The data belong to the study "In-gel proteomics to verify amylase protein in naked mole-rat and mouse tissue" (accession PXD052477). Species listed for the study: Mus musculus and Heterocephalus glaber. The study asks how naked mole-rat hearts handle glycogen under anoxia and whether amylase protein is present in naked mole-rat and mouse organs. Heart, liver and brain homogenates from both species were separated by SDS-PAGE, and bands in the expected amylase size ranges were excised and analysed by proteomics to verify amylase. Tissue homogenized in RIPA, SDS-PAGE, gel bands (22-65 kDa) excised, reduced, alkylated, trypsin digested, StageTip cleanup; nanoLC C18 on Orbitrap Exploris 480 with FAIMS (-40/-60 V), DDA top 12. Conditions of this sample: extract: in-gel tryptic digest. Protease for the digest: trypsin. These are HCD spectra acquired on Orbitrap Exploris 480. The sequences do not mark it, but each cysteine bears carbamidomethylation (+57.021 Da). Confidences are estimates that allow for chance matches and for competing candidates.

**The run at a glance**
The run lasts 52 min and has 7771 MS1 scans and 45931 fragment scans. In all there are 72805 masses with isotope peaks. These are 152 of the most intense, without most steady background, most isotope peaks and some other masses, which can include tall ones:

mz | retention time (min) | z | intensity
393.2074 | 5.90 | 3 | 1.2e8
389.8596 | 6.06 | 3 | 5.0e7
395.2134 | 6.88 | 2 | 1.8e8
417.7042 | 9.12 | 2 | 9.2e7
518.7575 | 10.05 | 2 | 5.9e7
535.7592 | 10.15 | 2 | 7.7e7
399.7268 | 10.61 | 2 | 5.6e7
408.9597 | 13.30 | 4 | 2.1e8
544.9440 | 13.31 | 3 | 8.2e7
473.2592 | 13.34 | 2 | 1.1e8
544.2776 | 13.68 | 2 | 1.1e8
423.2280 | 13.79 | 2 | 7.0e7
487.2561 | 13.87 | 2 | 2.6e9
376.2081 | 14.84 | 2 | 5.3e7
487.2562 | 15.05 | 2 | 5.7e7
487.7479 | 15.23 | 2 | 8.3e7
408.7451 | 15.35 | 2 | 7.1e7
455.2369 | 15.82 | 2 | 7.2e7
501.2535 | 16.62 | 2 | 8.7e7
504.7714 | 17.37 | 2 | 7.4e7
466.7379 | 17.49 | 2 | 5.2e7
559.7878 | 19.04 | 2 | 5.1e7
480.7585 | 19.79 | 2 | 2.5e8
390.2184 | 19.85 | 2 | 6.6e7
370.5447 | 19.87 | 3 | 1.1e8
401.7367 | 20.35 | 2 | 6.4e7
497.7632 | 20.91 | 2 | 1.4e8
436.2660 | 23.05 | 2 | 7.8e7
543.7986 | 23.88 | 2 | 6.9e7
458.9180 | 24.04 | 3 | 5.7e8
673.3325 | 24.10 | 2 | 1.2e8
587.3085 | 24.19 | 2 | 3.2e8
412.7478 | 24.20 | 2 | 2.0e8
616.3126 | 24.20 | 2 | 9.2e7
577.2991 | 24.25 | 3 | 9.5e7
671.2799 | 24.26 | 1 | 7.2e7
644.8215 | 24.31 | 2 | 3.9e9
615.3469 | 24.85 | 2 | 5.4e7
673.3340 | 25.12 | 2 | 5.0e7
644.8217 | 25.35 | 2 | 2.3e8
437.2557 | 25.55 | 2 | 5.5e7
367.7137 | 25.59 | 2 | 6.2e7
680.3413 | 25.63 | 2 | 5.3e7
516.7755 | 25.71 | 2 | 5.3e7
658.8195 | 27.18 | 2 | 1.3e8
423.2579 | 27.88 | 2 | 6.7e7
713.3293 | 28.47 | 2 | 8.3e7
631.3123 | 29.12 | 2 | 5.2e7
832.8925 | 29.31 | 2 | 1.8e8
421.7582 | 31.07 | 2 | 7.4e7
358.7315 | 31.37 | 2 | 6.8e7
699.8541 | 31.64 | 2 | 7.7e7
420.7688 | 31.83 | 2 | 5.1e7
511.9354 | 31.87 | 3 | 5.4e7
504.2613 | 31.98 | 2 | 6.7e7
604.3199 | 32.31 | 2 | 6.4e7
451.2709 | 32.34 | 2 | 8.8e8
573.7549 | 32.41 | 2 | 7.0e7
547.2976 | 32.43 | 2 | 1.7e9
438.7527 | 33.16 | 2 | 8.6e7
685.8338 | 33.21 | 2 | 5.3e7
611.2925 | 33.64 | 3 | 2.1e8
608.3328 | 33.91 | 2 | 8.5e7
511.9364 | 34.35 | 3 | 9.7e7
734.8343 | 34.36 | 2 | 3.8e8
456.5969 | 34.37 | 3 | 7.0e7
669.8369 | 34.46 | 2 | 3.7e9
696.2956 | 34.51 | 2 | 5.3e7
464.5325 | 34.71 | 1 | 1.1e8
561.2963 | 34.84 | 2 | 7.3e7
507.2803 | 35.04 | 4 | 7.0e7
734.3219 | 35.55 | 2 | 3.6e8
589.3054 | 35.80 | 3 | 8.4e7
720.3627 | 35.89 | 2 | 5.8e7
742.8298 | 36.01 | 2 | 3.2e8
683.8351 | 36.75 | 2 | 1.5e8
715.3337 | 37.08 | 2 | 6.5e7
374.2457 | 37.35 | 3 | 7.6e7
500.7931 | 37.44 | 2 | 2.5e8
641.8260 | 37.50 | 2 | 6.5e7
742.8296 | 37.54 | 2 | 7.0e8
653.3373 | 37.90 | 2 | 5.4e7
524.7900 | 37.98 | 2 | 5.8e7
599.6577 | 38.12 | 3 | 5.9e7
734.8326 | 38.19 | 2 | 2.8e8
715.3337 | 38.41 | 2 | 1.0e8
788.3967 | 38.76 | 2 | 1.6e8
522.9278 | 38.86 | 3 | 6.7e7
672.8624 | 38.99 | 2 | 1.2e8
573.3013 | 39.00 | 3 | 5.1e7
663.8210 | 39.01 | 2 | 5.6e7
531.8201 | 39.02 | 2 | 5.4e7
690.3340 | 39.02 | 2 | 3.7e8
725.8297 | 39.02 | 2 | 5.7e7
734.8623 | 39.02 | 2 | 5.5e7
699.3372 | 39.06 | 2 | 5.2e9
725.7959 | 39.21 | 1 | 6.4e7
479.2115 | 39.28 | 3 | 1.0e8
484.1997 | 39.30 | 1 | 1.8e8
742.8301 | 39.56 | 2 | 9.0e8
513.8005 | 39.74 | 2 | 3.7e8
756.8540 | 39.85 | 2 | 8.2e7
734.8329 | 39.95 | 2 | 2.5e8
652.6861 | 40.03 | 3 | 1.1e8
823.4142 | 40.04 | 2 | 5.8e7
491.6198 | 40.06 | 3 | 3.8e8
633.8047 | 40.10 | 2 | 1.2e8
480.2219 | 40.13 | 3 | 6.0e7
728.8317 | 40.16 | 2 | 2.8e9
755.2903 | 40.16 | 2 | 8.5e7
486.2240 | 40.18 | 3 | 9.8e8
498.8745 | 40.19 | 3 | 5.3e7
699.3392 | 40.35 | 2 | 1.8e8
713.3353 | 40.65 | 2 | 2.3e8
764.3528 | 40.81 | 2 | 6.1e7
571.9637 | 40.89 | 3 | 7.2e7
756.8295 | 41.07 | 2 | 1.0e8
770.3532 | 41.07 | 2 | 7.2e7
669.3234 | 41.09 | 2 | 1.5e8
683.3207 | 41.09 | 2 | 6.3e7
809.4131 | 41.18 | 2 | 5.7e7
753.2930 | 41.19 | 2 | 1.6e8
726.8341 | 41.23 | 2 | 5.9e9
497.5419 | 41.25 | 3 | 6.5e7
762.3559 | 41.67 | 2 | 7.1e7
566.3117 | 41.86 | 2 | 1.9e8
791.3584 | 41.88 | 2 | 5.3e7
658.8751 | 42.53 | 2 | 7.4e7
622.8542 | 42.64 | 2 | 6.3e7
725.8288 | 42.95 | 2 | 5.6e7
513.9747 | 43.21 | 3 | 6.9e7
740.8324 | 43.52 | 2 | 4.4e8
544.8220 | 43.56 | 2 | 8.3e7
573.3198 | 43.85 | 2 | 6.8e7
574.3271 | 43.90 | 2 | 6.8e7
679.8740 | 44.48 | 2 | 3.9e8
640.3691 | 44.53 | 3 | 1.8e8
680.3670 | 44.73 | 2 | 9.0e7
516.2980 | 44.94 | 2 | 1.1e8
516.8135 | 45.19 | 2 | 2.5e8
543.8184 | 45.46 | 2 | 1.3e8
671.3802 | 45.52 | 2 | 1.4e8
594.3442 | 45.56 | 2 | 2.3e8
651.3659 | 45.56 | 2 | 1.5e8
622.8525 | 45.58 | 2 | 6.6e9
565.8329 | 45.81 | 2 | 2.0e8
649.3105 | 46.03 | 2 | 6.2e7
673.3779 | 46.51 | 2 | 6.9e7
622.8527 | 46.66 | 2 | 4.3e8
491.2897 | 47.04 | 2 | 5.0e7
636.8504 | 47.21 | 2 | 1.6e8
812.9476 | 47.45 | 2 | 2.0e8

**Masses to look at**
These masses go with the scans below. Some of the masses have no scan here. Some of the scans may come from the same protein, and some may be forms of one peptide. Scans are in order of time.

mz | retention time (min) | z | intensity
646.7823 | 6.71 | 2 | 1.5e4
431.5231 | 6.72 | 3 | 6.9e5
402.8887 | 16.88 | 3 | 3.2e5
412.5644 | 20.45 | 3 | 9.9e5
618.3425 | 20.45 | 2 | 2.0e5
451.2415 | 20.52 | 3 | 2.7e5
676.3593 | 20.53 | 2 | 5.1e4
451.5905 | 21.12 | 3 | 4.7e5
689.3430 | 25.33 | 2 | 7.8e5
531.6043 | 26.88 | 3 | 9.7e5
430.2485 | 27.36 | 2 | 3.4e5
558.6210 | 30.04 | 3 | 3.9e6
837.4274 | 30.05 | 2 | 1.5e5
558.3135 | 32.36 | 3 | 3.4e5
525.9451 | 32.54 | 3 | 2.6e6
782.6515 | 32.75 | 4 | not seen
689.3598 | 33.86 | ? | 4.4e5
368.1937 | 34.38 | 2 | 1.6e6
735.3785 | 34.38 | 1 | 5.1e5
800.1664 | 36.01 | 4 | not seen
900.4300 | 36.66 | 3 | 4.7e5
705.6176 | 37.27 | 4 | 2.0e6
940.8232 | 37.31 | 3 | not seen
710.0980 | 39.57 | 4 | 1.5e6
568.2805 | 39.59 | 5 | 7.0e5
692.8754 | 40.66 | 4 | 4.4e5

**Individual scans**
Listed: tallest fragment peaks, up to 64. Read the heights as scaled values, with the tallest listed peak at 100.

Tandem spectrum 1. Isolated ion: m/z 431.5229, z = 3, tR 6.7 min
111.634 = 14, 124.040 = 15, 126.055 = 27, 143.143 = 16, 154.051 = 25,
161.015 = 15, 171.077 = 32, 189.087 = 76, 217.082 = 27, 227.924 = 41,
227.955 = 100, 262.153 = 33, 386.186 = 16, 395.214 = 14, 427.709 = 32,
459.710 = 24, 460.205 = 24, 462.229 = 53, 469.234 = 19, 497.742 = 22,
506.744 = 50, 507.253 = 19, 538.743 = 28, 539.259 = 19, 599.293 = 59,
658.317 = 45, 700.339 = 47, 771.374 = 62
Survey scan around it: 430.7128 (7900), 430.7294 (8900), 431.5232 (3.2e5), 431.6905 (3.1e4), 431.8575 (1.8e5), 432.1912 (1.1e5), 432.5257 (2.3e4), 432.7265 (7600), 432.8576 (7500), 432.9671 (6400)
Top candidate: SEGTM(+15.99)ATHAESR (prob. 99%)
Protein: Xin actin-binding repeat-containing protein 1 (GW7_16233, G5C5N3, Heterocephalus glaber)
Labelled peaks:
- a2, 189.09
- b2, 217.08
- y2, 262.15
- y7++, 386.19
- y8-CH4SO++, 427.71
- y8++, 459.71
- y4, 462.23
- y10-CH4SO++, 506.74
- y10++, 538.74
- y5, 599.29
- y6, 700.34
- y7, 771.37

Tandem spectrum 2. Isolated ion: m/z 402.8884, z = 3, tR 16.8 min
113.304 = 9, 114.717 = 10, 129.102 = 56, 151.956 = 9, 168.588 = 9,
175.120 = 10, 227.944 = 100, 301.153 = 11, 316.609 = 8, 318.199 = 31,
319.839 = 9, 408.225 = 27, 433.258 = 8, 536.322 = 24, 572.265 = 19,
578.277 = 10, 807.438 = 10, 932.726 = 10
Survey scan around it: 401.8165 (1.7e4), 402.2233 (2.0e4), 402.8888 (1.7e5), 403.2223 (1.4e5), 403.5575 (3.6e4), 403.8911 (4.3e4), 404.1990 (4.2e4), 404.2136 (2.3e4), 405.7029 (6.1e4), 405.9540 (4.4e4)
Top candidate: DGVKGDVKNFK (prob. 90%)
Protein: Xin actin-binding repeat-containing protein 1 (GW7_16233, G5C5N3, Heterocephalus glaber)
Labelled peaks:
- y1-H2O, 129.10
- internal KGD, 301.15
- y5++, 318.20
- y3, 408.23
- y4, 536.32
- b6, 572.27
- y7, 807.44

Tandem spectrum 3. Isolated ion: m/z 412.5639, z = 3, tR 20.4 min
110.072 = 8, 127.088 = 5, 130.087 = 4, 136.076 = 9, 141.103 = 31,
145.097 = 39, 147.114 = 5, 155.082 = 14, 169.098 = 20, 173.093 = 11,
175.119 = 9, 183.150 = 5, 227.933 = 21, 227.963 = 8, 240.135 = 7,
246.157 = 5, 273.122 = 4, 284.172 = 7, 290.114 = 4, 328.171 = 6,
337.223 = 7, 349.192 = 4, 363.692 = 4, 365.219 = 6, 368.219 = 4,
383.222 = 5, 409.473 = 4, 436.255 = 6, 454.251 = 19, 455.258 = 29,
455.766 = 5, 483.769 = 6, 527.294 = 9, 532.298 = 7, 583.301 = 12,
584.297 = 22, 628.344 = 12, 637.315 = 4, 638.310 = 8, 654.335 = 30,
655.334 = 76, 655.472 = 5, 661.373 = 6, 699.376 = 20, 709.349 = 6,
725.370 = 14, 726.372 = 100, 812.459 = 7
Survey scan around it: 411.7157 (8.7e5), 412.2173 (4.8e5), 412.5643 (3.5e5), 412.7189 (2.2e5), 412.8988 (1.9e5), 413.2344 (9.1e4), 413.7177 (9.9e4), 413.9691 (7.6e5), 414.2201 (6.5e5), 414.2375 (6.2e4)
Top candidate: TAPGPIATGSVHK (prob. 99%)
Protein: Xin actin-binding repeat-containing protein 1 (GW7_16233, G5C5N3, Heterocephalus glaber)
Labelled peaks:
- imm H, 110.07
- y1-NH3, 130.09
- a2, 145.10
- y1, 147.11
- b2-H2O, 155.08
- b2, 173.09
- y2, 284.17
- internal PGPI, 365.22
- internal PGPIA, 436.26
- y9++, 455.26
- y10++, 483.77
- y5, 527.29
- y11++, 532.30
- y6, 628.34
- y7, 699.38
- y8, 812.46

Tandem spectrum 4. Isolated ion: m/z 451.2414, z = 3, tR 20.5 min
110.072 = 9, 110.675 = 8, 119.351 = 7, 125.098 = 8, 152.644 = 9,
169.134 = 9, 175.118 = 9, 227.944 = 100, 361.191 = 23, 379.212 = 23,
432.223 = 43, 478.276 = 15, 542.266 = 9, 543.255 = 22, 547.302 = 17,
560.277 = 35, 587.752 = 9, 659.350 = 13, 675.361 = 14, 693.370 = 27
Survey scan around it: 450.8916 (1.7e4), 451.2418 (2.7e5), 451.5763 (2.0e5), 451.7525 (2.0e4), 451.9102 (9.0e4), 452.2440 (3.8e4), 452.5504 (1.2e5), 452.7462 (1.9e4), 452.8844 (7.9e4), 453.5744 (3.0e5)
Top candidate: HLQVSQVQAGER (prob. 99%)
Protein: Xin actin-binding repeat-containing protein 1 (GW7_16233, G5C5N3, Heterocephalus glaber)
Labelled peaks:
- imm H, 110.07
- y1, 175.12
- b3, 379.21
- y4, 432.22
- b4, 478.28
- y5-H2O, 542.27
- y5-NH3, 543.26
- b5-H2O, 547.30
- y5, 560.28
- y6, 659.35
- b6-H2O, 675.36
- b6, 693.37

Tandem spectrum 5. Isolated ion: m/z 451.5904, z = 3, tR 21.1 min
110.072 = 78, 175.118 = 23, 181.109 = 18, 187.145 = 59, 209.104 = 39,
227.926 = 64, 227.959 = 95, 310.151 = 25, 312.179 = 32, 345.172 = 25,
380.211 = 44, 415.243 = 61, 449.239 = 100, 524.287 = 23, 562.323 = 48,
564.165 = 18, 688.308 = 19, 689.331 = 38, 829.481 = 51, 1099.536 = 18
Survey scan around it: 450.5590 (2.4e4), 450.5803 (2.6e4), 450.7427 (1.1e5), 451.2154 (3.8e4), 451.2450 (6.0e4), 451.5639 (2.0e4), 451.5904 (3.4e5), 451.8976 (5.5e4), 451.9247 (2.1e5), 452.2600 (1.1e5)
Top candidate: TLHATPGILHHR (prob. 90%)
Protein: Xin actin-binding repeat-containing protein 1 (GW7_16233, G5C5N3, Heterocephalus glaber)
Labelled peaks:
- imm H, 110.07
- y1, 175.12
- internal HA-CO, 181.11
- a2, 187.15
- internal HA, 209.10
- internal HAT, 310.15
- y2, 312.18
- y10+++, 380.21
- y7++, 415.24
- y3, 449.24
- b5, 524.29
- y4, 562.32
- y7, 829.48

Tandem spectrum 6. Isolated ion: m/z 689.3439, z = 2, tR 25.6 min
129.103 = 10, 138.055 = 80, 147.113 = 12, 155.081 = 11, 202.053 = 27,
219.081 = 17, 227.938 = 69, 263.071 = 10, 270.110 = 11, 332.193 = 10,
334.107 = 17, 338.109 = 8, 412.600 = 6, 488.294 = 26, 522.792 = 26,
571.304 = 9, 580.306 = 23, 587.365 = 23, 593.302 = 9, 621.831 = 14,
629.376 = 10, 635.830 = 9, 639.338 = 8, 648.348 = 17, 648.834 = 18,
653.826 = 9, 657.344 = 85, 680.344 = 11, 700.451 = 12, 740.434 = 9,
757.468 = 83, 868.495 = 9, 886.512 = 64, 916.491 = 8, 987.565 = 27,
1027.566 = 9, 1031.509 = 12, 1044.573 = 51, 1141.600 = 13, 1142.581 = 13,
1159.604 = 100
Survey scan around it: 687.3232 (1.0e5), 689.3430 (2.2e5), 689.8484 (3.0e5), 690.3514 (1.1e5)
Top candidate: AM(+15.99)DGTEGLVRGQK (prob. 99%)
Protein: ATP synthase F(1) complex catalytic subunit beta, mitochondrial (Atp5f1b, P56480, Mus musculus)
Labelled peaks:
- y1-H2O, 129.10
- y1, 147.11
- b2-CH4SO, 155.08
- b2, 219.08
- internal M(+15.99)D, 263.07
- b3-CH4SO, 270.11
- y3, 332.19
- b3, 334.11
- y4, 488.29
- y10++, 522.79
- y11-H2O++, 571.30
- y11++, 580.31
- y5, 587.37
- y12-CH4SO++, 621.83
- y12++, 653.83
- parent-CH4SO++, 657.34
- parent-H2O++, 680.34
- y6, 700.45
- y7-NH3, 740.43
- y7, 757.47
- y8-H2O, 868.50
- y8, 886.51
- y9, 987.57
- y10-NH3, 1027.57
- y10, 1044.57
- y11-H2O, 1141.60
- y11-NH3, 1142.58
- y11, 1159.60

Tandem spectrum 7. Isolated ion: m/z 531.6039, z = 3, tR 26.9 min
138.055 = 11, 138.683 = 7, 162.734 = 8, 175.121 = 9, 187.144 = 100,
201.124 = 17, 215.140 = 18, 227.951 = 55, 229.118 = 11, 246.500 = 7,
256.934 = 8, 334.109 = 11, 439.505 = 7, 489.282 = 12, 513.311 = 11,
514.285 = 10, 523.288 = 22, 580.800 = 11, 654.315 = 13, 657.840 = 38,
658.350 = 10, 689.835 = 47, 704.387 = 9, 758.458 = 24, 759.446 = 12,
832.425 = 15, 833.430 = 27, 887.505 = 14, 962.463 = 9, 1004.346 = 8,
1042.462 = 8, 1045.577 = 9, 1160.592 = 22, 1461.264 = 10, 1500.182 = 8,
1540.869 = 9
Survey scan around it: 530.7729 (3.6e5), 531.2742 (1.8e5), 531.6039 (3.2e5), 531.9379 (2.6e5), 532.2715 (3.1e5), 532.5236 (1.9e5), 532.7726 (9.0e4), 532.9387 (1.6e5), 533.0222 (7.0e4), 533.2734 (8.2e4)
Top candidate: TIAM(+15.99)DGTEGLVRGQ(+0.98)K (prob. 95%)
Protein: ATP synthase F(1) complex catalytic subunit beta, mitochondrial (Atp5f1b, P56480, Mus musculus)
Labelled peaks:
- a2, 187.14
- b2, 215.14
- internal AM(+15.99)D, 334.11
- y4, 489.28
- y10-H2O++, 514.29
- y10++, 523.29
- y11++, 580.80
- y12++, 654.32
- y13-CH4SO++, 657.84
- y13++, 689.84
- y7, 758.46
- y8, 887.51
- y10, 1045.58
- y11, 1160.59

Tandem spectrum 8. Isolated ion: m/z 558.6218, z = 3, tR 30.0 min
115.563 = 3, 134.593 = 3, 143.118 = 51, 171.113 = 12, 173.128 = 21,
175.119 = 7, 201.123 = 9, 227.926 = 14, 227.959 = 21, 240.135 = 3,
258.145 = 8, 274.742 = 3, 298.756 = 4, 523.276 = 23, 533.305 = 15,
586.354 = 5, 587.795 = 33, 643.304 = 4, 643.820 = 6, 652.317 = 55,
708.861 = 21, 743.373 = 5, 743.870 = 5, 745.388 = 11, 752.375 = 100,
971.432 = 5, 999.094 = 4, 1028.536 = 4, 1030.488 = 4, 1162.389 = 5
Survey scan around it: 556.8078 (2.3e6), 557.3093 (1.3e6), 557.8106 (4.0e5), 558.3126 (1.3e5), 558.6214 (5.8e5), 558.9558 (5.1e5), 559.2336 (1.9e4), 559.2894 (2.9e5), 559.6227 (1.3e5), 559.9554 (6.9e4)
Top candidate: GISLEEGSRPDVSATR (prob. 99%)
Protein: Xin actin-binding repeat-containing protein 1 (GW7_16233, G5C5N3, Heterocephalus glaber)
Labelled peaks:
- a2, 143.12
- b2, 171.11
- internal IS-CO, 173.13
- y1, 175.12
- internal IS, 201.12
- b3-H2O, 240.14
- b3, 258.15
- y10++, 523.28
- y5, 533.31
- y11++, 587.80
- y12++, 652.32
- y13++, 708.86
- y14-H2O++, 743.37
- y14-H2O++ isotope, 743.87
- y7, 745.39
- y14++, 752.38

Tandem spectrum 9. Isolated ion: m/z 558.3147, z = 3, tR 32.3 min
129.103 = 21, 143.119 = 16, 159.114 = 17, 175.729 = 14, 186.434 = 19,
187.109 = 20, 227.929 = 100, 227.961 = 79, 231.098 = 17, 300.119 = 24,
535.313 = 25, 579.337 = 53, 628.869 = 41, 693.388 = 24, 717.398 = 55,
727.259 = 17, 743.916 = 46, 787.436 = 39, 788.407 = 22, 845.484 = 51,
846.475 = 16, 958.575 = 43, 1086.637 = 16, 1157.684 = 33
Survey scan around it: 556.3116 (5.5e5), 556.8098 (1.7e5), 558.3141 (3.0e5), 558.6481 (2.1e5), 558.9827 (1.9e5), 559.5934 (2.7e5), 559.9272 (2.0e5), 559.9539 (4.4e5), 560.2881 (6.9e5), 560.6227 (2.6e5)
Top candidate: VSTEVAQLKEQTLAR (prob. 99%)
Protein: Xin actin-binding repeat-containing protein 1 (GW7_16233, G5C5N3, Heterocephalus glaber)
Labelled peaks:
- a2, 159.11
- b2, 187.11
- internal TE, 231.10
- y9-NH3++, 535.31
- y10++, 579.34
- y11++, 628.87
- y12++, 693.39
- y6, 717.40
- y13++, 743.92
- y14++, 787.44
- y7, 845.48
- y8, 958.58
- y9, 1086.64
- y10, 1157.68

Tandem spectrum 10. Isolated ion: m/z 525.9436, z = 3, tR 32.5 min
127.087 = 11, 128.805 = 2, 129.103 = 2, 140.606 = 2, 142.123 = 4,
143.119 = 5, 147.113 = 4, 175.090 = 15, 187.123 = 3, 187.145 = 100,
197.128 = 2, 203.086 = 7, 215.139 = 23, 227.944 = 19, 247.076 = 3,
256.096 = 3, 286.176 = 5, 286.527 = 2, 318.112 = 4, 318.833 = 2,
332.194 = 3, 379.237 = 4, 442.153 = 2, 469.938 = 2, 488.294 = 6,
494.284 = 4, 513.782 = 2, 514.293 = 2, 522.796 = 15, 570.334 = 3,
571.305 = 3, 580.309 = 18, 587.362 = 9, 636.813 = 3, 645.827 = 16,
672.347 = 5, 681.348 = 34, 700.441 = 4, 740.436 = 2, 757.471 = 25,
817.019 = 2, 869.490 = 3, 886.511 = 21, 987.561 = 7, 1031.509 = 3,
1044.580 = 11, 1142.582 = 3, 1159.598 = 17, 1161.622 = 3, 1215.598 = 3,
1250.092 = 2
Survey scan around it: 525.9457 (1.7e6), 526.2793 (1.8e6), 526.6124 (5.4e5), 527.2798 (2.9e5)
Relative to scan 7, the neutral mass is about 16.98 Da lighter. The peaks in common include that scan's b2. Moved by the same mass, divided by the ion's charge: that scan's y12++ to 645.83, y13++ to 681.35.
Top candidate: TIAMDGTEGLVRGQK (prob. 99%)
Protein: ATP synthase F(1) complex catalytic subunit beta, mitochondrial (Atp5f1b, P56480, Mus musculus)
Labelled peaks:
- y1-H2O, 129.10
- y1, 147.11
- internal AM-CO, 175.09
- a2, 187.15
- b2-H2O, 197.13
- internal AM, 203.09
- b2, 215.14
- internal MD, 247.08
- b3, 286.18
- internal AMD, 318.11
- y3, 332.19
- y7++, 379.24
- y4, 488.29
- y9++, 494.28
- y10-H2O++, 513.78
- y10++, 522.80
- y5-NH3, 570.33
- y11-H2O++, 571.31
- y11++, 580.31
- y5, 587.36
- y12-H2O++, 636.81
- y12++, 645.83
- y13-H2O++, 672.35
- y13++, 681.35
- y6, 700.44
- y7-NH3, 740.44
- y7, 757.47
- y8-NH3, 869.49
- y8, 886.51
- y9, 987.56
- y10, 1044.58
- y11-NH3, 1142.58
- y11, 1159.60

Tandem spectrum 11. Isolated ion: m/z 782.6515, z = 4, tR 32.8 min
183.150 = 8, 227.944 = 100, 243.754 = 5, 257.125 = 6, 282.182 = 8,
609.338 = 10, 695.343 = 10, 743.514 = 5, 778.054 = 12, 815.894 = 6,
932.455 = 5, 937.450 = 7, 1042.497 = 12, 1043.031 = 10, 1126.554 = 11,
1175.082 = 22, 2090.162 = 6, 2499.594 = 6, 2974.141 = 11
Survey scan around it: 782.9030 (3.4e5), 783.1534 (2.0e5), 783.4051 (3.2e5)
Top candidate: AVPLAGQAAPPAPLQDTEKQEDSSHTGQKR (prob. 60%)
Protein: Xin actin-binding repeat-containing protein 1 (GW7_16233, G5C5N3, Heterocephalus glaber), if the peptide is right
Labelled peaks:
- internal AGQ, 257.13
- internal PLA, 282.18
- y18+++, 695.34
- y14++, 815.89
- y16++, 937.45
- y18++, 1042.50
- y20++, 1126.55
- y21++, 1175.08

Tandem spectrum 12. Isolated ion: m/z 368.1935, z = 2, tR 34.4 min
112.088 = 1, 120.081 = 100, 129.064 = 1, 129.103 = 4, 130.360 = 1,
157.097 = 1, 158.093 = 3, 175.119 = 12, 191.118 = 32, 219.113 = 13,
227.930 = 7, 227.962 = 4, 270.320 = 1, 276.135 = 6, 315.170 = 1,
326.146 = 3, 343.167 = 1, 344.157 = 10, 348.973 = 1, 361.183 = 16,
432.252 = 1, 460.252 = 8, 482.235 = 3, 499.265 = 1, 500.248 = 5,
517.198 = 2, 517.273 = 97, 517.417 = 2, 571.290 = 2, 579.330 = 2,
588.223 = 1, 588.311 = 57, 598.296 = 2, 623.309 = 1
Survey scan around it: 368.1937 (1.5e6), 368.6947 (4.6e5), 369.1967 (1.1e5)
Top candidate: FAGVGER (prob. 99%)
Protein: ATP synthase F(1) complex catalytic subunit beta, mitochondrial (Atp5f1b, P56480, Mus musculus)
Labelled peaks:
- imm R-NH3, 112.09
- imm F, 120.08
- internal GV-CO, 129.10
- internal GV, 157.10
- y1-NH3, 158.09
- y1, 175.12
- a2, 191.12
- b2, 219.11
- b3, 276.14
- y3-NH3, 344.16
- y3, 361.18
- y4, 460.25
- y5-H2O, 499.27
- y5-NH3, 500.25
- y5, 517.27
- y6-NH3, 571.29
- y6, 588.31

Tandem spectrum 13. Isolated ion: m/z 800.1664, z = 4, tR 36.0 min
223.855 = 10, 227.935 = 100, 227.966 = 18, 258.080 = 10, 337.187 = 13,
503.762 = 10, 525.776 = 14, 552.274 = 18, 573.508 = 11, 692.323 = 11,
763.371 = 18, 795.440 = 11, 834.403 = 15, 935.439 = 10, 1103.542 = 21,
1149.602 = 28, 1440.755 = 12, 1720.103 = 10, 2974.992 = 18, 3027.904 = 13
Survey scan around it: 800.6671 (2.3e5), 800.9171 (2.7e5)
Top candidate: HKQGSTPAATAVPVQDGLPAPAPATAATQSNSR (prob. 60%)
Protein: Xin actin-binding repeat-containing protein 1 (GW7_16233, G5C5N3, Heterocephalus glaber), if the peptide is right
Labelled peaks:
- internal PAPA, 337.19
- b11++, 525.78
- y11++, 552.27
- y6, 692.32
- y7, 763.37
- y8, 834.40
- y9, 935.44
- y11, 1103.54
- b12, 1149.60

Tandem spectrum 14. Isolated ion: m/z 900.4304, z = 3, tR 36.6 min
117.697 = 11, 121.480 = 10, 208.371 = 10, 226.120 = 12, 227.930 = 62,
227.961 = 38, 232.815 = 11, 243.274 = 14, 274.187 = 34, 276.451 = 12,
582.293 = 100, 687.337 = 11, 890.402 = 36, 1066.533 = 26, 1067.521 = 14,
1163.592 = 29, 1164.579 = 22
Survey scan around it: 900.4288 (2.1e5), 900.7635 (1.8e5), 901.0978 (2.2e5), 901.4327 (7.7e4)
Top candidate: KFEEGSFANSVDPQPPGPQPSGGDVR (prob. 60%)
Protein: Xin actin-binding repeat-containing protein 1 (GW7_16233, G5C5N3, Heterocephalus glaber), if the peptide is right
Labelled peaks:
- internal PQ, 226.12
- y2, 274.19
- y12++, 582.29
- y7, 687.34
- y11, 1066.53
- y12, 1163.59

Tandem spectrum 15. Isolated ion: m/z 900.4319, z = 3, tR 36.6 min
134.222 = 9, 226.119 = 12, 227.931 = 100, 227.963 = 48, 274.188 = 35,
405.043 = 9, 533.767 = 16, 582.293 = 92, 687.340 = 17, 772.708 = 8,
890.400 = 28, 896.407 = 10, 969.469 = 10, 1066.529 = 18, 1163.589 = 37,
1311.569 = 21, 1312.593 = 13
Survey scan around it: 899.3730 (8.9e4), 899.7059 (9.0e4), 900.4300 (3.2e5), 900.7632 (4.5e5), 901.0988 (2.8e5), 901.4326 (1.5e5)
Top candidate: KFEEGSFANSVDPQPPGPQPSGGDVR (prob. 90%)
Protein: Xin actin-binding repeat-containing protein 1 (GW7_16233, G5C5N3, Heterocephalus glaber)
Labelled peaks:
- internal PQ, 226.12
- y2, 274.19
- y11++, 533.77
- y12++, 582.29
- y7, 687.34
- b8, 896.41
- y10, 969.47
- y11, 1066.53
- y12, 1163.59
- b12, 1311.57

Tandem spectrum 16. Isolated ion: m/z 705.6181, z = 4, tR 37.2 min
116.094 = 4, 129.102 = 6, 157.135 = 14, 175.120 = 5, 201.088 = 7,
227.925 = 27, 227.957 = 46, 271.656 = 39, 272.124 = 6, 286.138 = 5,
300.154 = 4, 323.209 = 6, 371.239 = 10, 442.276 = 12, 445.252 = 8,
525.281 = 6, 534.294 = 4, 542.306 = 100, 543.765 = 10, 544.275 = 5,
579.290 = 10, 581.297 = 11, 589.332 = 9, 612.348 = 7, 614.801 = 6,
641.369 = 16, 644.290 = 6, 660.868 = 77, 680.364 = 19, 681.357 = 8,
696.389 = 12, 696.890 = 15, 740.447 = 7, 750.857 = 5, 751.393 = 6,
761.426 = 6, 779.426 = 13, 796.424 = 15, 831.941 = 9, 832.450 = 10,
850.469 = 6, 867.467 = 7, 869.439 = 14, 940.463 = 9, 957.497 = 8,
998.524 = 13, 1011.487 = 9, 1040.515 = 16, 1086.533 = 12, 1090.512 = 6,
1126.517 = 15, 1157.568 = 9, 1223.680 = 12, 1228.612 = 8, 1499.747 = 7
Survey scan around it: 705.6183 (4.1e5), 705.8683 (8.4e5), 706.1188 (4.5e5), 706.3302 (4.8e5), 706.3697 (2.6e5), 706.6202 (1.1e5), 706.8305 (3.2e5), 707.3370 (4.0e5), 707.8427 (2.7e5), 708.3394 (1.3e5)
Top candidate: ALDTLKGEEEAAAEAPPKEEVVPGNVR (prob. 99%)
Protein: Xin actin-binding repeat-containing protein 1 (GW7_16233, G5C5N3, Heterocephalus glaber)
Labelled peaks:
- a2, 157.14
- y1, 175.12
- internal EA, 201.09
- y5++, 271.66
- internal EAA, 272.12
- b3, 300.15
- internal PPK, 323.21
- y4, 445.25
- y5-NH3, 525.28
- y5, 542.31
- b10++, 543.77
- b11++, 579.29
- internal PPKEE, 581.30
- y11++, 612.35
- b12++, 614.80
- y6, 641.37
- y12++, 660.87
- internal PPKEEV, 680.36
- y13++, 696.39
- y13++ isotope, 696.89
- y7, 740.45
- y15++, 796.42
- y16++, 831.94
- y16++ isotope, 832.45
- y17++, 867.47
- b9-NH3, 940.46
- b9, 957.50
- y9, 998.52
- b20++, 1040.52
- b10, 1086.53
- b11, 1157.57
- y11, 1223.68
- b12, 1228.61
- b15, 1499.75

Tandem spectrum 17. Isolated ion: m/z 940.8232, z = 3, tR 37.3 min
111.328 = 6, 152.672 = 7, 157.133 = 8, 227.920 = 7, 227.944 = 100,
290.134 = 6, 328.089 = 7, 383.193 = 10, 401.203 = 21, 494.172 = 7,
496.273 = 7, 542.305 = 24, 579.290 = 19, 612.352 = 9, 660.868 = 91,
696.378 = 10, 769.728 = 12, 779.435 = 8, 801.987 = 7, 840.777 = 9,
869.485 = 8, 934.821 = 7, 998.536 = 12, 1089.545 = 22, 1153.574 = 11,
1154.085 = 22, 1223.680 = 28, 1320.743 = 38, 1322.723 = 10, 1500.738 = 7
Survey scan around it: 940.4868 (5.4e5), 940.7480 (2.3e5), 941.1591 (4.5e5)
Top candidate: ALDTLKGEEEAAAEAPPKEEVVPGNVR as its M+1 isotope (prob. 90%)
Protein: Xin actin-binding repeat-containing protein 1 (GW7_16233, G5C5N3, Heterocephalus glaber)
Labelled peaks:
- a2, 157.13
- b4-H2O, 383.19
- b4, 401.20
- b5-H2O, 496.27
- y5, 542.31
- b11++, 579.29
- y11++, 612.35
- y12++, 660.87
- y13++, 696.38
- y24+++, 840.78
- y8, 869.49
- parent-NH3+++, 934.82
- y9, 998.54
- y21++, 1089.55
- y22++, 1153.57
- y22++ isotope, 1154.09
- y11, 1223.68
- y12, 1320.74

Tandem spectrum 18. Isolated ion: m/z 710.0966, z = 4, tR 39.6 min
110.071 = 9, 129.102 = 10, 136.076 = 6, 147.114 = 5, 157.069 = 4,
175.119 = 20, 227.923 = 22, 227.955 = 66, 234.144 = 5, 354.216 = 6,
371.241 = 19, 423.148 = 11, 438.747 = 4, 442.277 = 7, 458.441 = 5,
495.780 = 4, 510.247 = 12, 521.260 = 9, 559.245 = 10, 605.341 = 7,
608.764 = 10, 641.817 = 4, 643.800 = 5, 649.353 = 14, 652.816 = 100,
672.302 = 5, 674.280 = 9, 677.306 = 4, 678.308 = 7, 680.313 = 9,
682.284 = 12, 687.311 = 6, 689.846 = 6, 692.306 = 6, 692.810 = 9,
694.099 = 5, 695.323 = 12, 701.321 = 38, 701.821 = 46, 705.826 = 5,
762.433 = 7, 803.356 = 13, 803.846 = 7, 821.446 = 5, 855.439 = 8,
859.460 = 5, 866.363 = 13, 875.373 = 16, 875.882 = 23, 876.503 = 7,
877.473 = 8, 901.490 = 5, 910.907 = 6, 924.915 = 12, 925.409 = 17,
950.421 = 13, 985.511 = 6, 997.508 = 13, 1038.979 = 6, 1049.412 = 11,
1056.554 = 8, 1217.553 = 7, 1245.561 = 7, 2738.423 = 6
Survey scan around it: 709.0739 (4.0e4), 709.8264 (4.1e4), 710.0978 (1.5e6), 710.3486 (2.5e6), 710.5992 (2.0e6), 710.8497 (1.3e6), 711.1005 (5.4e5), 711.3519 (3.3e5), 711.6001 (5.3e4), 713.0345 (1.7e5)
Top candidate: TREGN(+0.98)DLYHEM(+15.99)IESGVINLKDATSK (prob. 95%)
Protein: ATP synthase F(1) complex catalytic subunit beta, mitochondrial (Atp5f1b, P56480, Mus musculus)
Labelled peaks:
- imm H, 110.07
- y1-H2O, 129.10
- imm Y, 136.08
- y1, 147.11
- y2, 234.14
- y8++, 438.75
- y5, 521.26
- b5, 559.25
- b10++, 608.76
- y6, 649.35
- b6, 674.28
- b11++, 682.28
- parent-CH4SO++++, 694.10
- parent-NH3++++, 705.83
- y7, 762.43
- b13++, 803.36
- y8-NH3, 859.46
- b15-H2O++, 866.36
- b15++, 875.37
- b15++ isotope, 875.88
- b16++, 924.92
- b16++ isotope, 925.41
- b8, 950.42
- y22-NH3++, 1217.55

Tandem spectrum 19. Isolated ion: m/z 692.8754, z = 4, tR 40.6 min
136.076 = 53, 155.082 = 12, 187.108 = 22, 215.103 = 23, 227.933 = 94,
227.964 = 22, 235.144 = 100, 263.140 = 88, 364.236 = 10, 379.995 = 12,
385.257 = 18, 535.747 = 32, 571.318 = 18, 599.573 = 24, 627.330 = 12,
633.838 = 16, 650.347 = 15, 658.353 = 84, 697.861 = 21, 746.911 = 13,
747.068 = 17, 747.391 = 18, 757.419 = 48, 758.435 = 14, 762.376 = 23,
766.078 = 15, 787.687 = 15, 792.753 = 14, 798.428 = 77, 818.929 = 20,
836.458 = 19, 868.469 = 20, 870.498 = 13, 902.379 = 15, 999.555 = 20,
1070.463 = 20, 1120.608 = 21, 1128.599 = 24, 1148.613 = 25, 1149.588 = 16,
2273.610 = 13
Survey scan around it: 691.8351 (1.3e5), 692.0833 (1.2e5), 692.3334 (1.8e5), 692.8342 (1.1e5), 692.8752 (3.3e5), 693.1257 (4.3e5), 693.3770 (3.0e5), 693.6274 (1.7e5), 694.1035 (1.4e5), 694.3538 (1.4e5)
Top candidate: YVLPGPGQGRPYVQKEELVSGELPR (prob. 90%)
Protein: Xin actin-binding repeat-containing protein 1 (GW7_16233, G5C5N3, Heterocephalus glaber)
Labelled peaks:
- imm Y, 136.08
- internal PG, 155.08
- internal VS, 187.11
- a2, 235.14
- b2, 263.14
- y3, 385.26
- y5, 571.32
- y6, 658.35
- y20+++, 747.07
- y7, 757.42
- y21+++, 766.08
- y22+++, 798.43
- y8, 870.50
- y9, 999.56
- y10, 1128.60
- y21++, 1148.61

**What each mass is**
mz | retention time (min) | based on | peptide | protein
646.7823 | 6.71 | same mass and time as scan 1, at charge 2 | SEGTM(+15.99)ATHAESR | Xin actin-binding repeat-containing protein 1 (G5C5N3)
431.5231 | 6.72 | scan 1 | SEGTM(+15.99)ATHAESR | Xin actin-binding repeat-containing protein 1 (G5C5N3)
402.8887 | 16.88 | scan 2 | DGVKGDVKNFK | Xin actin-binding repeat-containing protein 1 (G5C5N3)
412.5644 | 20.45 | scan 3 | TAPGPIATGSVHK | Xin actin-binding repeat-containing protein 1 (G5C5N3)
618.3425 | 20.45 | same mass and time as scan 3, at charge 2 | TAPGPIATGSVHK | Xin actin-binding repeat-containing protein 1 (G5C5N3)
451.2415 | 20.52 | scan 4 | HLQVSQVQAGER | Xin actin-binding repeat-containing protein 1 (G5C5N3)
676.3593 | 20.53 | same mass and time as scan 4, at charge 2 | HLQVSQVQAGER | Xin actin-binding repeat-containing protein 1 (G5C5N3)
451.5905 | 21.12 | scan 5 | TLHATPGILHHR | Xin actin-binding repeat-containing protein 1 (G5C5N3)
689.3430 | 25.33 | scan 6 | AM(+15.99)DGTEGLVRGQK | Atp5f1b
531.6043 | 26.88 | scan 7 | TIAM(+15.99)DGTEGLVRGQ(+0.98)K | Atp5f1b
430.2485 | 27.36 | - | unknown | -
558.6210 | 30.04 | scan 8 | GISLEEGSRPDVSATR | Xin actin-binding repeat-containing protein 1 (G5C5N3)
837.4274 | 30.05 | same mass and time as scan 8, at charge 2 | GISLEEGSRPDVSATR | Xin actin-binding repeat-containing protein 1 (G5C5N3)
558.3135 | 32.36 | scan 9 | VSTEVAQLKEQTLAR | Xin actin-binding repeat-containing protein 1 (G5C5N3)
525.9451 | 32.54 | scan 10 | TIAMDGTEGLVRGQK | Atp5f1b
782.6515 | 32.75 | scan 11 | AVPLAGQAAPPAPLQDTEKQEDSSHTGQKR (uncertain) | Xin actin-binding repeat-containing protein 1 (G5C5N3), if the peptide is right
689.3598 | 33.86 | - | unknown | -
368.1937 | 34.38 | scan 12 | FAGVGER | Atp5f1b
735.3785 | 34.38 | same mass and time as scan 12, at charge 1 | FAGVGER | Atp5f1b
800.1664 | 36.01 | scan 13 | HKQGSTPAATAVPVQDGLPAPAPATAATQSNSR (uncertain) | Xin actin-binding repeat-containing protein 1 (G5C5N3), if the peptide is right
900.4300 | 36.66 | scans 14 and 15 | KFEEGSFANSVDPQPPGPQPSGGDVR | Xin actin-binding repeat-containing protein 1 (G5C5N3)
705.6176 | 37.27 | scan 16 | ALDTLKGEEEAAAEAPPKEEVVPGNVR | Xin actin-binding repeat-containing protein 1 (G5C5N3)
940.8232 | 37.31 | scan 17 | ALDTLKGEEEAAAEAPPKEEVVPGNVR as its M+1 isotope | Xin actin-binding repeat-containing protein 1 (G5C5N3)
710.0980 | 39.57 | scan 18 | TREGN(+0.98)DLYHEM(+15.99)IESGVINLKDATSK | Atp5f1b
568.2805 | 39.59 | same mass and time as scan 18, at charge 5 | TREGN(+0.98)DLYHEM(+15.99)IESGVINLKDATSK | Atp5f1b
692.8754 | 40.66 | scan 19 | YVLPGPGQGRPYVQKEELVSGELPR | Xin actin-binding repeat-containing protein 1 (G5C5N3)

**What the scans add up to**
- Scans 1, 2, 3, 4, 5, 8, 9, 15, 16, 17 and 19: 10 peptides of Xin actin-binding repeat-containing protein 1 (GW7_16233, G5C5N3, Heterocephalus glaber). These scans cover residues 129-154, 293-308, 353-379, 431-441, 644-655, 716-728, 778-789, 806-830, 1038-1049 and 1525-1539 of its 1839 residues. Scans 11, 13 and 14 may belong here too.
- Scans 6, 7, 10, 12 and 18: 4 peptides of ATP synthase F(1) complex catalytic subunit beta, mitochondrial (Atp5f1b, P56480, Mus musculus). These scans cover residues 110-124 and 233-264 of its 529 residues.